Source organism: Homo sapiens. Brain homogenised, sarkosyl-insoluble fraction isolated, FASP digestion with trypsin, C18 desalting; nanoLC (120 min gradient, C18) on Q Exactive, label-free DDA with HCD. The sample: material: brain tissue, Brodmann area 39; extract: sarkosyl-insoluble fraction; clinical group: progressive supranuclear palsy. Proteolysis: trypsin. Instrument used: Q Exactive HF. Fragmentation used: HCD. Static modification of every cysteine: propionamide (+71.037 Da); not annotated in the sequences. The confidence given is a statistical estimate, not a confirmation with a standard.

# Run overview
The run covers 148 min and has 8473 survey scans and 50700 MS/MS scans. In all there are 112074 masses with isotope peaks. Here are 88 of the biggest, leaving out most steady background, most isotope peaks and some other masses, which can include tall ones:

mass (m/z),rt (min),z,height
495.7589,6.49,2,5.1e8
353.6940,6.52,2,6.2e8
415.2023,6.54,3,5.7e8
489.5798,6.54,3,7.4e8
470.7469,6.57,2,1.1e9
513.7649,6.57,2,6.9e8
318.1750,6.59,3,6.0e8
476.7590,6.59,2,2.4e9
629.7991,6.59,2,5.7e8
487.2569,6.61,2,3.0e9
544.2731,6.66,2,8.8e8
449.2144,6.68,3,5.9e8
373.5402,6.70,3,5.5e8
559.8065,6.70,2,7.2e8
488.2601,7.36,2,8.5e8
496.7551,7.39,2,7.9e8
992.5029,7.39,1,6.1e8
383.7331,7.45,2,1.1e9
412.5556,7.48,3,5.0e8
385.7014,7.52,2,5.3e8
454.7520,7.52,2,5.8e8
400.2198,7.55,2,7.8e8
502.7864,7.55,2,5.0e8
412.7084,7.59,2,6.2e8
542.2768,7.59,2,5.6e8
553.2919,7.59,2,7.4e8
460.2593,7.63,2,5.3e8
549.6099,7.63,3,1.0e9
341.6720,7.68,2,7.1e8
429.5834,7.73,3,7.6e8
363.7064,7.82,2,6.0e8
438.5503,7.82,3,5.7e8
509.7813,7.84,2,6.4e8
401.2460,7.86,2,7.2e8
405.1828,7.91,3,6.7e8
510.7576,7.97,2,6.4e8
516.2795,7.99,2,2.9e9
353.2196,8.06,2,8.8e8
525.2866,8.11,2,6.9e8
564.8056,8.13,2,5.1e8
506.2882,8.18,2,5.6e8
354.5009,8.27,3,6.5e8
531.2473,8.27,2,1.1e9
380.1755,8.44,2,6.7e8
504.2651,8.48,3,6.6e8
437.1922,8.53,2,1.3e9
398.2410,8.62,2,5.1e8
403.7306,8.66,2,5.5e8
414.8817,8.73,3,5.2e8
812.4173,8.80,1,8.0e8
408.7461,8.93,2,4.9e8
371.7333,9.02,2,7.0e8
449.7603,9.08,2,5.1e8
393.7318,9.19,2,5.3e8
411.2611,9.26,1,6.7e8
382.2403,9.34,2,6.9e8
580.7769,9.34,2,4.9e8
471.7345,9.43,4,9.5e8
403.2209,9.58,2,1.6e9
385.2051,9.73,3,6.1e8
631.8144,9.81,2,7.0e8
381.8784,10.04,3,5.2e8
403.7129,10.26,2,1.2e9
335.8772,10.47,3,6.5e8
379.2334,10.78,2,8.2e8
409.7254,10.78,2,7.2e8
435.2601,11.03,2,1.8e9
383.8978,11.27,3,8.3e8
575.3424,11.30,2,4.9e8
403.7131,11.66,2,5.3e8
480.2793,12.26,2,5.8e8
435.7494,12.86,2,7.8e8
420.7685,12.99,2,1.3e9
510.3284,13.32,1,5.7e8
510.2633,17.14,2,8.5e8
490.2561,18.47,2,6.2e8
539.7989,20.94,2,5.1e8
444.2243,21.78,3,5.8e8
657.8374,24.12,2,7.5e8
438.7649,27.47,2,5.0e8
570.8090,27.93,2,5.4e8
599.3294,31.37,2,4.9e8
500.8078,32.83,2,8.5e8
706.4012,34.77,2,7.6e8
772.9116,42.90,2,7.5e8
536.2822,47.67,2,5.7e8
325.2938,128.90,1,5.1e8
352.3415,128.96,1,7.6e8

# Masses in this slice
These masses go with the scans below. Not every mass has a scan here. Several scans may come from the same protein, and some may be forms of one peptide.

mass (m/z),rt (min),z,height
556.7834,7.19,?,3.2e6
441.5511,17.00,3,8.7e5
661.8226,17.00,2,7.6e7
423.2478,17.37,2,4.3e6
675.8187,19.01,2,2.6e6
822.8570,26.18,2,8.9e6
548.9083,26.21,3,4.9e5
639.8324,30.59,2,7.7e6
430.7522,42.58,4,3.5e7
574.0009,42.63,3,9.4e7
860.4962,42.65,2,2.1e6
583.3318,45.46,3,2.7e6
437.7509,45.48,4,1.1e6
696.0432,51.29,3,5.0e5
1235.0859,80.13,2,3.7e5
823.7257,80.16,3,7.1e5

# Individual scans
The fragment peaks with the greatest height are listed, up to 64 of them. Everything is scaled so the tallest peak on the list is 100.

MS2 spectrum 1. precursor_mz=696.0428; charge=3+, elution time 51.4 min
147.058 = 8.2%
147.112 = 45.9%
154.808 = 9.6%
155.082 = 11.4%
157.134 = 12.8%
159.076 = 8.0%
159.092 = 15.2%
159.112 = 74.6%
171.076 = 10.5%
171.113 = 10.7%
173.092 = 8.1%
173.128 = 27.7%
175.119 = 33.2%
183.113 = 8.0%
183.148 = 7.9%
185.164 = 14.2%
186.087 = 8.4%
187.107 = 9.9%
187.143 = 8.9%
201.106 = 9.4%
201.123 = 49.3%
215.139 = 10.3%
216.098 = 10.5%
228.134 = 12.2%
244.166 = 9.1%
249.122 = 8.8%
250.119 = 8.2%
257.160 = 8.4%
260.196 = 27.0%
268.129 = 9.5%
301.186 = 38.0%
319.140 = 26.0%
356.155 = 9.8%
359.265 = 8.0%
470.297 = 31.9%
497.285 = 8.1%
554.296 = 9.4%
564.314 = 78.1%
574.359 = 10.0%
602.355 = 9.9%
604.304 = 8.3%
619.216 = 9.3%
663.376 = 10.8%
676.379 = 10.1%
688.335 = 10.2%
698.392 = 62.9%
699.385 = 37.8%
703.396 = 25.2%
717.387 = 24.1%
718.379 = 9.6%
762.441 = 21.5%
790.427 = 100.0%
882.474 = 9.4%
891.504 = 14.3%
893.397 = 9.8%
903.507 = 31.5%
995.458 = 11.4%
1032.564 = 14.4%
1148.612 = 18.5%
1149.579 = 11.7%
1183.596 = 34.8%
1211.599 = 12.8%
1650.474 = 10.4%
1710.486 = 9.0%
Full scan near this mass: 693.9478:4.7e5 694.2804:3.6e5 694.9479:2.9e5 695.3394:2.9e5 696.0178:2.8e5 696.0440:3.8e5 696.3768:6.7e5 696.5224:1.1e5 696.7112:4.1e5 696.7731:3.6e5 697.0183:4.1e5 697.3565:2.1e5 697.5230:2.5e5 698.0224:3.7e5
Explained peaks: 147.11 is y1, 260.20 is y2, 359.27 is y3, 244.17 is y5 2+, 602.36 is y6, 703.40 is y7, 790.43 is y8, 903.51 is y9, 1032.56 is y10, 470.30 is b4, 698.39 is b6, 882.47 is b8, 1183.60 is b11, 228.13 is int GAV
Peptide: KVLEPMPSTAEISTS[+27.9949]GAVLK (55%) / KVLEPMPSTAEIST[+27.9949]SGAVLK (30%)

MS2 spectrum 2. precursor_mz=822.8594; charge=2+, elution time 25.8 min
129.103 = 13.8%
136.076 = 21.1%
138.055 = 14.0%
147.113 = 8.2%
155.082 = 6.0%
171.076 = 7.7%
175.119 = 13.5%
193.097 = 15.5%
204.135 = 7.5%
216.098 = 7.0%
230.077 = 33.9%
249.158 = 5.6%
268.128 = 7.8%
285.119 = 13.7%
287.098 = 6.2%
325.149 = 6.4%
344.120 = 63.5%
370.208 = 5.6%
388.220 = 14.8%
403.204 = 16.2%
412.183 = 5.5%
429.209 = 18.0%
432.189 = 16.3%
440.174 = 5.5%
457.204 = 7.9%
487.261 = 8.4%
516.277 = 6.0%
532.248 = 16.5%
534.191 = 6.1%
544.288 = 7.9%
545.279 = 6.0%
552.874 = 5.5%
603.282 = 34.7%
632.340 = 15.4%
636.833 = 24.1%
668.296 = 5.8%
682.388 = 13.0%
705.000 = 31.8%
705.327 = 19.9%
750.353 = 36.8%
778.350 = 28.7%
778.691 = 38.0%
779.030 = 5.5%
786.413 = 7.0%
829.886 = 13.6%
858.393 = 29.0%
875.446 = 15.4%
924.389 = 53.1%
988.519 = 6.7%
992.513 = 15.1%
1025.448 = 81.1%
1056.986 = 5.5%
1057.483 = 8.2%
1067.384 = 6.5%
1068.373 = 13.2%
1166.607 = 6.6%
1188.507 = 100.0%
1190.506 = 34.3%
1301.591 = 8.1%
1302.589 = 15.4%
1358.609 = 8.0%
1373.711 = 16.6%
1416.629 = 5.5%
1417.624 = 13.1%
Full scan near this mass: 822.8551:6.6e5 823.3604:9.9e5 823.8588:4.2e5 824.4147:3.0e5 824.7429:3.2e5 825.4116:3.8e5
Explained peaks: 175.12 is y1, 403.20 is y3, 532.25 is y4, 603.28 is y5, 750.35 is y6, 924.39 is y7, 1025.45 is y8, 1188.51 is y9, 1301.59 is y10, 1358.61 is y11, 230.08 is b2, 287.10 is b3, 344.12 is b4, 457.20 is b5, 440.17 is b5-NH3, 429.21 is a5, 136.08 is immonium Y
Peptide: NDGGIYTCFAENNR (99%)

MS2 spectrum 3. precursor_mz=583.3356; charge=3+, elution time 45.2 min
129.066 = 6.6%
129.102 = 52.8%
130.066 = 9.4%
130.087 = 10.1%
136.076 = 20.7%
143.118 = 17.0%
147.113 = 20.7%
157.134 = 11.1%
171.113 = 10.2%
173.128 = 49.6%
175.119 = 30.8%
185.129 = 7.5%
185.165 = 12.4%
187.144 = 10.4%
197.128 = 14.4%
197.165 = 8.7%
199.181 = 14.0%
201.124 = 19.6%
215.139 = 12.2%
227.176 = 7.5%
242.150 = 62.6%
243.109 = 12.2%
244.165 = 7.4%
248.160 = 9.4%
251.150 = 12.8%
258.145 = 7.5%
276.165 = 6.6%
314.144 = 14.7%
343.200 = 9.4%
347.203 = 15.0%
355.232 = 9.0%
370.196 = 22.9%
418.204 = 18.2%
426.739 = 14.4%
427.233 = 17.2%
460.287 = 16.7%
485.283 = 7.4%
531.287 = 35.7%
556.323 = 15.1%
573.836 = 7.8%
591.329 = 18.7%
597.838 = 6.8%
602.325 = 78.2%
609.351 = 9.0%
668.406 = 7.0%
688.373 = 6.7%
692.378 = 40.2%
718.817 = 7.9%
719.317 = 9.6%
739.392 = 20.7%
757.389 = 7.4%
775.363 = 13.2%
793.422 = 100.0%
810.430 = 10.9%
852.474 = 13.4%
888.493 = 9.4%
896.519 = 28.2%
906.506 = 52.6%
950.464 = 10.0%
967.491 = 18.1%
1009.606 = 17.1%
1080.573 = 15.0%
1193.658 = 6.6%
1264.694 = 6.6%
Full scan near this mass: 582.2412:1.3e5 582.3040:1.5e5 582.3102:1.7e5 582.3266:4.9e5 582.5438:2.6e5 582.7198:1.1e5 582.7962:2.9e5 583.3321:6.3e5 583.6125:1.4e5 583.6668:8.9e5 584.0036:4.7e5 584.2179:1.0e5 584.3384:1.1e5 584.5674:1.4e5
Explained peaks: 175.12 is y1, 418.20 is y4, 531.29 is y5, 602.33 is y6, 739.39 is y7, 370.20 is y7 2+, 852.47 is y8, 426.74 is y8 2+, 967.49 is y9, 1080.57 is y10, 1193.66 is y11, 1264.69 is y12, 668.41 is b6, 896.52 is b8, 1009.61 is b9, 573.84 is b10 2+, 609.35 is b11 2+, 950.46 is y9-NH3, 688.37 is y13-NH3 2+, 242.15 is int ALG, 314.14 is int NQA, 427.23 is int LNQA
Peptide: KLNQALLDLHALGS[+27.9949]AR (85%)

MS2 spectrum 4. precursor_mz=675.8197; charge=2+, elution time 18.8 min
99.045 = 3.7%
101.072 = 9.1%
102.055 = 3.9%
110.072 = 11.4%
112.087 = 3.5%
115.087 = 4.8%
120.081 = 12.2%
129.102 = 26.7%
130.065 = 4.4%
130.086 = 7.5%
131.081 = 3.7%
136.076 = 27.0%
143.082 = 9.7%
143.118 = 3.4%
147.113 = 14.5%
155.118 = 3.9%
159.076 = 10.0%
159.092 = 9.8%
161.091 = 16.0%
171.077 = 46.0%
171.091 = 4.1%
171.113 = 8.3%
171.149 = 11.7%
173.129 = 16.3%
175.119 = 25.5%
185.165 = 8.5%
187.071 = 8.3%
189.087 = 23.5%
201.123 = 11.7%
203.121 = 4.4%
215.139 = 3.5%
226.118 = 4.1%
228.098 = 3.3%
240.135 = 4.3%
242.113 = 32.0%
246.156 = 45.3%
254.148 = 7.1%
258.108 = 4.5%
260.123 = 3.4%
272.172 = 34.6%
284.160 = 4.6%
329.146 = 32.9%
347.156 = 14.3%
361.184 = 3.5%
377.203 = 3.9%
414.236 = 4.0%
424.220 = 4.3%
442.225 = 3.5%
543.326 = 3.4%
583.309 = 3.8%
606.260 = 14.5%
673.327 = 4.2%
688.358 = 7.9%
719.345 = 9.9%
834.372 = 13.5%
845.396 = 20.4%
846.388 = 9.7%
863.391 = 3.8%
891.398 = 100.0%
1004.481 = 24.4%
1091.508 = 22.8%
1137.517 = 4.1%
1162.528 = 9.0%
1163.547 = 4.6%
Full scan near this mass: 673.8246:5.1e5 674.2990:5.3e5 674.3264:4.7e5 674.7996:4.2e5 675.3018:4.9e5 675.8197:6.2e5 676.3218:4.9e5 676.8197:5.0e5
Explained peaks: 175.12 is y1, 246.16 is y2, 361.18 is y3, 606.26 is y5, 719.35 is y6, 834.37 is y7, 891.40 is y8, 1004.48 is y9, 1091.51 is y10, 189.09 is b2, 260.12 is b3, 347.16 is b4, 171.08 is b2-H2O, 242.11 is b3-H2O, 329.15 is b4-H2O, 442.23 is b5-H2O, 161.09 is a2, 131.08 is int SA-CO, 143.12 is int IG-CO, 159.08 is int SA, 171.11 is int IG, 173.13 is int SI-CO, 187.07 is int AD, 201.12 is int SI, 258.11 is int ADA, 112.09 is immonium R-NH3
Peptide: TSASIGS[+27.9949]LCADAR (90%)

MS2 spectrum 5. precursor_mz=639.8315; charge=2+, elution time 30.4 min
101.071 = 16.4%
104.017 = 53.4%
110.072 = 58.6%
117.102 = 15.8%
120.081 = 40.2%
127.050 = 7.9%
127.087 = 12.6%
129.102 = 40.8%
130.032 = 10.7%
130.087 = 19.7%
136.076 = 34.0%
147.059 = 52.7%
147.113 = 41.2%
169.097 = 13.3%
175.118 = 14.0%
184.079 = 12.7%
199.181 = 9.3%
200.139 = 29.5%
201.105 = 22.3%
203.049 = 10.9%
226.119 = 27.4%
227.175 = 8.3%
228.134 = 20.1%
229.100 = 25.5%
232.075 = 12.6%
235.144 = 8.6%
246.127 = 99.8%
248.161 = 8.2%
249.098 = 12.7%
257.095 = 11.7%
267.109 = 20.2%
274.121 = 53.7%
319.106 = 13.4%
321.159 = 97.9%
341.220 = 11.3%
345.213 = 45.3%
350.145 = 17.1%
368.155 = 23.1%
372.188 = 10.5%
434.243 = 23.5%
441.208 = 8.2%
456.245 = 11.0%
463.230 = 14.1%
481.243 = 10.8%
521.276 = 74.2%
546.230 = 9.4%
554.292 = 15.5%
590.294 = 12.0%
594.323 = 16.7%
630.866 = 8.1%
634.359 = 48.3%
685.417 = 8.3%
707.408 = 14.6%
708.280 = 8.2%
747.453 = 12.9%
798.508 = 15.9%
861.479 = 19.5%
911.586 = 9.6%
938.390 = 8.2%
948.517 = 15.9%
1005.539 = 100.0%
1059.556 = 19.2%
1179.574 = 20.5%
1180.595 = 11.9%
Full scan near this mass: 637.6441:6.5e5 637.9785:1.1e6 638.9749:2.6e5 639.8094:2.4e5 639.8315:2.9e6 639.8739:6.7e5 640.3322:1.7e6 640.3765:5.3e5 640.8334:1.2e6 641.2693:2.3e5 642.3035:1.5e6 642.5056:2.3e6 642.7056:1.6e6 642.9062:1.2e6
Explained peaks: 147.11 is y1, 321.16 is y2, 434.24 is y3, 521.28 is y4, 634.36 is y5, 861.48 is y7, 948.52 is y8, 1005.54 is y9, 1179.57 is y10, 590.29 is y10 2+, 274.12 is b2, 129.10 is y1-H2O, 130.09 is y1-NH3, 246.13 is a2, 199.18 is int LL-CO, 200.14 is int NL-CO, 227.18 is int LL, 228.13 is int NL, 232.08 is int CG, 319.11 is int CGS, 341.22 is int NLL, 372.19 is int GSNL
Peptide: VCGSNLLSICK (99%)

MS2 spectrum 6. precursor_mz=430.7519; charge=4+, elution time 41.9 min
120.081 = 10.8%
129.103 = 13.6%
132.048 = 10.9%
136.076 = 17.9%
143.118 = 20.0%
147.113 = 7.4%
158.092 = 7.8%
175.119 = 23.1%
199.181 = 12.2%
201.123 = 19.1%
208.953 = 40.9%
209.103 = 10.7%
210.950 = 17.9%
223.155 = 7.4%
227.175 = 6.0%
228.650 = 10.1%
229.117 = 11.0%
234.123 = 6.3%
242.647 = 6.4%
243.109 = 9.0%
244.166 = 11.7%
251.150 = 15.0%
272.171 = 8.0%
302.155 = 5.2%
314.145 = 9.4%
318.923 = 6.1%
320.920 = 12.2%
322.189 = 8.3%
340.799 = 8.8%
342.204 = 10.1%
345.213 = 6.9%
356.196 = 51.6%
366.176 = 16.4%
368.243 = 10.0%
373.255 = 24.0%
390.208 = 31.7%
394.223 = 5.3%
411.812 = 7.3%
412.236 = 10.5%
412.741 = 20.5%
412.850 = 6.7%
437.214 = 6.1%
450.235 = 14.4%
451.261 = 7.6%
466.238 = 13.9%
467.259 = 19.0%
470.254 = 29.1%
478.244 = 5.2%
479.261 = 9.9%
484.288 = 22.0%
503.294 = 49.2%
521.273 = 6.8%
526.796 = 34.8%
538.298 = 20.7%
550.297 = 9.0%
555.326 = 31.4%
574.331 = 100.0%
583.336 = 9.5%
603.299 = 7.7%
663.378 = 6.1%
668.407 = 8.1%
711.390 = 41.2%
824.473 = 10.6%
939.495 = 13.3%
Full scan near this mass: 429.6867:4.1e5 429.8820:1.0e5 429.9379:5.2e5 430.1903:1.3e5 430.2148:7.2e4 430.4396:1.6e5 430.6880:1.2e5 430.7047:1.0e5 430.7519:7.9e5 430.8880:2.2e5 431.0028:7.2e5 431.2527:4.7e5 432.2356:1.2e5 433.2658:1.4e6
Compared with scan 3, the neutral mass is about 28.01 Da lighter. Shared peaks include scan 3's b6 and y1. Moved by the same mass, divided by the ion's charge: scan 3's y5 to 503.29, y6 to 574.33, y7 to 711.39, y7 2+ to 356.20, y8 to 824.47.
Explained peaks: 175.12 is y1, 390.21 is y4, 503.29 is y5, 574.33 is y6, 711.39 is y7, 356.20 is y7 2+, 824.47 is y8, 412.74 is y8 2+, 939.50 is y9, 470.25 is y9 2+, 526.80 is y10 2+, 583.34 is y11 2+, 484.29 is b4, 242.65 is b4 2+, 555.33 is b5, 668.41 is b6, 158.09 is y1-NH3, 467.26 is b4-NH3, 538.30 is b5-NH3, 199.18 is int LL-CO, 201.12 is int LD-CO, 209.10 is int HA, 223.16 is int LH-CO, 227.18 is int LL, 229.12 is int LD, 243.11 is int NQ, 251.15 is int LH, 314.15 is int NQA, 322.19 is int LHA, 342.20 is int LLD, 366.18 is int DLH, 437.21 is int DLHA, 479.26 is int LDLH
Peptide: KLNQALLDLHALGSAR (99%)

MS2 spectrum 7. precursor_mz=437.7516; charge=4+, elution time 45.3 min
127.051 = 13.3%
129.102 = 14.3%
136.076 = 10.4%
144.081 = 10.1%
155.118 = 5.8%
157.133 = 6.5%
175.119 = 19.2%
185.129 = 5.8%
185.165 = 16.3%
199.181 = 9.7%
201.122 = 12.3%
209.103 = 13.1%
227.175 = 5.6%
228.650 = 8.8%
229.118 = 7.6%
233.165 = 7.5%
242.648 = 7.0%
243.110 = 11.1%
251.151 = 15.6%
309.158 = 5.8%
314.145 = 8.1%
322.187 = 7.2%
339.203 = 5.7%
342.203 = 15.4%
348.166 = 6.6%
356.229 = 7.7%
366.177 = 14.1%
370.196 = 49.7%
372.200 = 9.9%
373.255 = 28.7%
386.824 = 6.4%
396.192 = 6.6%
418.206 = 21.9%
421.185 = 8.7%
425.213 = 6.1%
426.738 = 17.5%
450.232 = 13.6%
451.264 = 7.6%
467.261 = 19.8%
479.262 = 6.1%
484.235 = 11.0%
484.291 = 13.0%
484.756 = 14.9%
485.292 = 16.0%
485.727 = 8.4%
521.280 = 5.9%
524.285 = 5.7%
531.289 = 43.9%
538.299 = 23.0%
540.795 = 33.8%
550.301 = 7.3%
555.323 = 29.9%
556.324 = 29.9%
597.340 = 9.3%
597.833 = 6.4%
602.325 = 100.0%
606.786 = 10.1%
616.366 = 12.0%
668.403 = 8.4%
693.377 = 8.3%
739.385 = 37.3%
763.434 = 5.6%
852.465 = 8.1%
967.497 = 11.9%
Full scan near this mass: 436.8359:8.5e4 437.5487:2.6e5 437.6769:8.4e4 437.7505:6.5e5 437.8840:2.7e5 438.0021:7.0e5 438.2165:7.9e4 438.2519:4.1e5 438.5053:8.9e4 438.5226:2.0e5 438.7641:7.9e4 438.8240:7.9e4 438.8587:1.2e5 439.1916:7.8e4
Same neutral mass as scan 3, in a different charge state and at about the same time. Shared peaks include that scan's y4, y5, y6, y7, y7 2+, y8, y8 2+ and y9.
Explained peaks: 175.12 is y1, 418.21 is y4, 531.29 is y5, 602.33 is y6, 739.39 is y7, 370.20 is y7 2+, 852.47 is y8, 426.74 is y8 2+, 967.50 is y9, 540.80 is y10 2+, 597.34 is y11 2+, 356.23 is b3, 484.29 is b4, 242.65 is b4 2+, 555.32 is b5, 668.40 is b6, 339.20 is b3-NH3, 467.26 is b4-NH3, 538.30 is b5-NH3, 157.13 is int AL-CO, 185.13 is int AL, 199.18 is int LL-CO, 201.12 is int LD-CO, 209.10 is int HA, 227.18 is int LL, 229.12 is int LD, 243.11 is int NQ, 251.15 is int LH, 314.15 is int NQA, 322.19 is int LHA, 342.20 is int LLD, 366.18 is int DLH, 479.26 is int LDLH
Peptide: KLNQALLDLHALGS[+27.9949]AR (85%)

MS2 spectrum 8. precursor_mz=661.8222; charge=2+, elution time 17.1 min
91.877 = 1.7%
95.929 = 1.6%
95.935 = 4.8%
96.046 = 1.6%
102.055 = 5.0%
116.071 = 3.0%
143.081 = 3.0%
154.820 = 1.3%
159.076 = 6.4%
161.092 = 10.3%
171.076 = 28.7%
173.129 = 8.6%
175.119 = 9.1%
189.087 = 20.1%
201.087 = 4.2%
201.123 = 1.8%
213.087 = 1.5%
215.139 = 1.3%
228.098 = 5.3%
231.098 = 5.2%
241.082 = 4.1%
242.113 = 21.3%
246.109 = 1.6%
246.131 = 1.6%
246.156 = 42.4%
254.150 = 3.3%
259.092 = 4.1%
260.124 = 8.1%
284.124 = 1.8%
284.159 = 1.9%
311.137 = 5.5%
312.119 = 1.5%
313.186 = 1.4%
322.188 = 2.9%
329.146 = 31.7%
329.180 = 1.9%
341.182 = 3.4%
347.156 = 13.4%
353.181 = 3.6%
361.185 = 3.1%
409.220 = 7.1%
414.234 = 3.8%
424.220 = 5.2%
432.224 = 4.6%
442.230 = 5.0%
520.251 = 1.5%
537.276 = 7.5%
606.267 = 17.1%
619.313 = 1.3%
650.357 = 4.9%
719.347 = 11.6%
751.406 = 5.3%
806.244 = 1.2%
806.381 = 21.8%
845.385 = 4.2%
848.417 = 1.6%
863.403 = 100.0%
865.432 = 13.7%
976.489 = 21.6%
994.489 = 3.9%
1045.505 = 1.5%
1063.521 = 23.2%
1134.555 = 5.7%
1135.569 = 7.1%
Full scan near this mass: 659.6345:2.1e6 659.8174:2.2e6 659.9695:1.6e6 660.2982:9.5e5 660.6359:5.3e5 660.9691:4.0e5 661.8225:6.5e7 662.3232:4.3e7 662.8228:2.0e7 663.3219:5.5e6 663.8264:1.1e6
Compared with scan 4, this peptide measures about 28.00 Da lighter. The peaks in common include that scan's b2, b3, b4, y1, y2, y3, y5 and y6. Shifted by that mass: that scan's y7 to 806.38, y8 to 863.40, y9 to 976.49, y10 to 1063.52.
Explained peaks: 175.12 is y1, 246.16 is y2, 361.19 is y3, 432.22 is y4, 606.27 is y5, 719.35 is y6, 806.38 is y7, 863.40 is y8, 976.49 is y9, 1063.52 is y10, 1134.56 is y11, 189.09 is b2, 260.12 is b3, 347.16 is b4, 1045.51 is y10-H2O, 171.08 is b2-H2O, 242.11 is b3-H2O, 329.15 is b4-H2O, 442.23 is b5-H2O, 161.09 is a2, 159.08 is int SA, 173.13 is int SI-CO, 201.12 is int SI, 228.10 is int SAS-H2O, 246.11 is int SAS, 329.18 is int ASIG, 1135.57 is y11 M+1
Peptide: TSASIGSLCADAR (99%)

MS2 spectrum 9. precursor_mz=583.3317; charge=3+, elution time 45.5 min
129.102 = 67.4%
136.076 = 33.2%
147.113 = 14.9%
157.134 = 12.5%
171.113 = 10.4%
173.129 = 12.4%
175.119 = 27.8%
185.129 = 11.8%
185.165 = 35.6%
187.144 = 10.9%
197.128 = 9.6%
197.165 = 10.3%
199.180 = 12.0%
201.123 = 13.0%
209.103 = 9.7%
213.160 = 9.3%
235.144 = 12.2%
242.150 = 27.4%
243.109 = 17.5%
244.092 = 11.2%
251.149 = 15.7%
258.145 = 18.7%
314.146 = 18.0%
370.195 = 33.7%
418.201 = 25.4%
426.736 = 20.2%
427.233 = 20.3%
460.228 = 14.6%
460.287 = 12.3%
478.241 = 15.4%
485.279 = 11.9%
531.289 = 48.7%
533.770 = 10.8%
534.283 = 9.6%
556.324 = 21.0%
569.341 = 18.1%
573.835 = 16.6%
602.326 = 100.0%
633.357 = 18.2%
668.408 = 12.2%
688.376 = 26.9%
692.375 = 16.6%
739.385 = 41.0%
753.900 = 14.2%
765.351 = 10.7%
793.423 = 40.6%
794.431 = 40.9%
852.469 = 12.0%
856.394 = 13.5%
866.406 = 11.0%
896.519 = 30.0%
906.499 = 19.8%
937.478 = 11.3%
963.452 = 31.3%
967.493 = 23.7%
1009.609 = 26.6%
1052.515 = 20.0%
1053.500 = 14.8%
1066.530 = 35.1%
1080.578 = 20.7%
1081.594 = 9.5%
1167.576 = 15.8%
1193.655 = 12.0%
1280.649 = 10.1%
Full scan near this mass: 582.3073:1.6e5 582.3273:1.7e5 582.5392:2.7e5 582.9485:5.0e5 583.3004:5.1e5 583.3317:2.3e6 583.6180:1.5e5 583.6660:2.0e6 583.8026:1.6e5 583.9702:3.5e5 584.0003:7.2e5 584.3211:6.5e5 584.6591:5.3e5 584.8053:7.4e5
Same neutral mass as scan 7, at another charge and at about the same time. Recurring here: that scan's y4, y5, y6, y7, y7 2+, y8, y8 2+ and y9.
Explained peaks: 175.12 is y1, 418.20 is y4, 531.29 is y5, 602.33 is y6, 739.39 is y7, 370.20 is y7 2+, 852.47 is y8, 426.74 is y8 2+, 967.49 is y9, 1080.58 is y10, 1193.66 is y11, 753.90 is y14 2+, 668.41 is b6, 896.52 is b8, 1009.61 is b9, 573.84 is b10 2+, 688.38 is y13-NH3 2+, 242.15 is int ALG, 244.09 is int GS[+27.9949]A, 314.15 is int NQA
Peptide: KLNQALLDLHALGS[+27.9949]AR (85%)

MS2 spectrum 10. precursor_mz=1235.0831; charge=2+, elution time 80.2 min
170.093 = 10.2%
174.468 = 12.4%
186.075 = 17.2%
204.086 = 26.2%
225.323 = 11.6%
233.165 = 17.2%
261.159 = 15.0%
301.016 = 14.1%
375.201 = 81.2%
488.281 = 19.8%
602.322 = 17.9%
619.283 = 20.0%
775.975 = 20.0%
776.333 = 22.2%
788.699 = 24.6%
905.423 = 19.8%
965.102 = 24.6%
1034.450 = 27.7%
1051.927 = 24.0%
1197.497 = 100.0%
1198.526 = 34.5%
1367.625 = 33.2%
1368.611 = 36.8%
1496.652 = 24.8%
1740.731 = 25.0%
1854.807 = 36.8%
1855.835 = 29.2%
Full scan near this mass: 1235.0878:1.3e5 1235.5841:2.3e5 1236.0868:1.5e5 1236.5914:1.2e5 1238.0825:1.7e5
Explained peaks: 602.32 is y5, 905.42 is y7, 1034.45 is y8, 1197.50 is y9, 1367.63 is y11, 1496.65 is y12, 1740.73 is y14, 261.16 is b2, 375.20 is b3, 488.28 is b4, 233.17 is a2
Peptide: IFNIQLEDEGIYECEAENIR (99%)

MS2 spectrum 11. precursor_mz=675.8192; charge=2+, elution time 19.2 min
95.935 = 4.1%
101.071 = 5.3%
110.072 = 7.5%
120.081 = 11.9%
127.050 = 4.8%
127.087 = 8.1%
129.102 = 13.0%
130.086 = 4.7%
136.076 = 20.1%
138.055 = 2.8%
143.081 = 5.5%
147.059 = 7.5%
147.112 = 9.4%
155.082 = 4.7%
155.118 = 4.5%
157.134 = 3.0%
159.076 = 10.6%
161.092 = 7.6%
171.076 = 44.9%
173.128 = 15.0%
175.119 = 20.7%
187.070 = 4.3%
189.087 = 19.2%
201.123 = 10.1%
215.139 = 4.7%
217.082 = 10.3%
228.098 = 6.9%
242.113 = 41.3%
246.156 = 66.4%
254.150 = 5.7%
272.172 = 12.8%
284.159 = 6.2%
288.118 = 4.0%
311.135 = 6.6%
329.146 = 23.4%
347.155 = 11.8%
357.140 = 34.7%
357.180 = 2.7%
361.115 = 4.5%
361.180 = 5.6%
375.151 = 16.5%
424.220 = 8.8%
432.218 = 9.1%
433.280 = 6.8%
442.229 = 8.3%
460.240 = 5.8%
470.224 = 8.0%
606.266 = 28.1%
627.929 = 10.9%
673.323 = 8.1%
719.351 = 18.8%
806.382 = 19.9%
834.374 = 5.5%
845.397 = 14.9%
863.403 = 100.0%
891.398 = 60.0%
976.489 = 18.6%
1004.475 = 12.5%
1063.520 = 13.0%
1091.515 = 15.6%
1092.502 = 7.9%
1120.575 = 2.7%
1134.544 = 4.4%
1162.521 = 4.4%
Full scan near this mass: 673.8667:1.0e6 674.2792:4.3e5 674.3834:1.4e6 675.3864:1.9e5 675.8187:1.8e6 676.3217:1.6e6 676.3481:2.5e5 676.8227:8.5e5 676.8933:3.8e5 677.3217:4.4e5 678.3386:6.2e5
Same precursor as scan 4 and at about the same time. A modification may sit on another residue here, which would move the fragments between the two sites. Recurring here: that scan's b2, y1, y2, y3, y5, y6 and y10.
Explained peaks: 175.12 is y1, 246.16 is y2, 361.18 is y3, 432.22 is y4, 606.27 is y5, 719.35 is y6, 806.38 is y7, 863.40 is y8, 976.49 is y9, 1091.52 is y10, 189.09 is b2, 375.15 is b4, 845.40 is y8-H2O, 171.08 is b2-H2O, 242.11 is b3-H2O, 357.14 is b4-H2O, 470.22 is b5-H2O, 161.09 is a2, 347.16 is a4, 159.08 is int SA, 173.13 is int SL-CO, 187.07 is int AS[+27.9949], 201.12 is int SL, 361.12 is int CAD
Peptide: TSAS[+27.9949]IGSLCADAR (65%) / TSASIGS[+27.9949]LCADAR (15%)

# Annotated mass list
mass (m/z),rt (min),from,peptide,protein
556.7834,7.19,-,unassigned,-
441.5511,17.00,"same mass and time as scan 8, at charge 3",TSASIGSLCADAR,PLP1
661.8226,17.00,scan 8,TSASIGSLCADAR,PLP1
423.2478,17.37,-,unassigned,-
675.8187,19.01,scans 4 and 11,TSASIGS[+27.9949]LCADAR,PLP1
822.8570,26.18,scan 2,NDGGIYTCFAENNR,CNTN1
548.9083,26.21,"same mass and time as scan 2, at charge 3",NDGGIYTCFAENNR,CNTN1
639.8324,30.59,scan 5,VCGSNLLSICK,PLP1
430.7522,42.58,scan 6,KLNQALLDLHALGSAR,FTL
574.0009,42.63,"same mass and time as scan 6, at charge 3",KLNQALLDLHALGSAR,FTL
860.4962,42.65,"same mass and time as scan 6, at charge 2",KLNQALLDLHALGSAR,FTL
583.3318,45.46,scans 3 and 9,KLNQALLDLHALGS[+27.9949]AR,FTL
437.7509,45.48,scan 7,KLNQALLDLHALGS[+27.9949]AR,FTL
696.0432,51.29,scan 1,KVLEPMPSTAEISTS[+27.9949]GAVLK (site uncertain),CNTN1
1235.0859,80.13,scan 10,IFNIQLEDEGIYECEAENIR,CNTN1
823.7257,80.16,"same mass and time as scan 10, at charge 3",IFNIQLEDEGIYECEAENIR,CNTN1

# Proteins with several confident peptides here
- Scans 1, 2 and 10: 3 peptides of Contactin-1 (CNTN1, Q12860). These scans cover residues 277-316 and 477-490 of its 1018 residues.
- Scans 4, 5 and 8: 2 peptides of Myelin proteolipid protein (PLP1, P60201). These scans cover residues 193-205 and 219-229 of its 277 residues. Scan 11 may belong here too.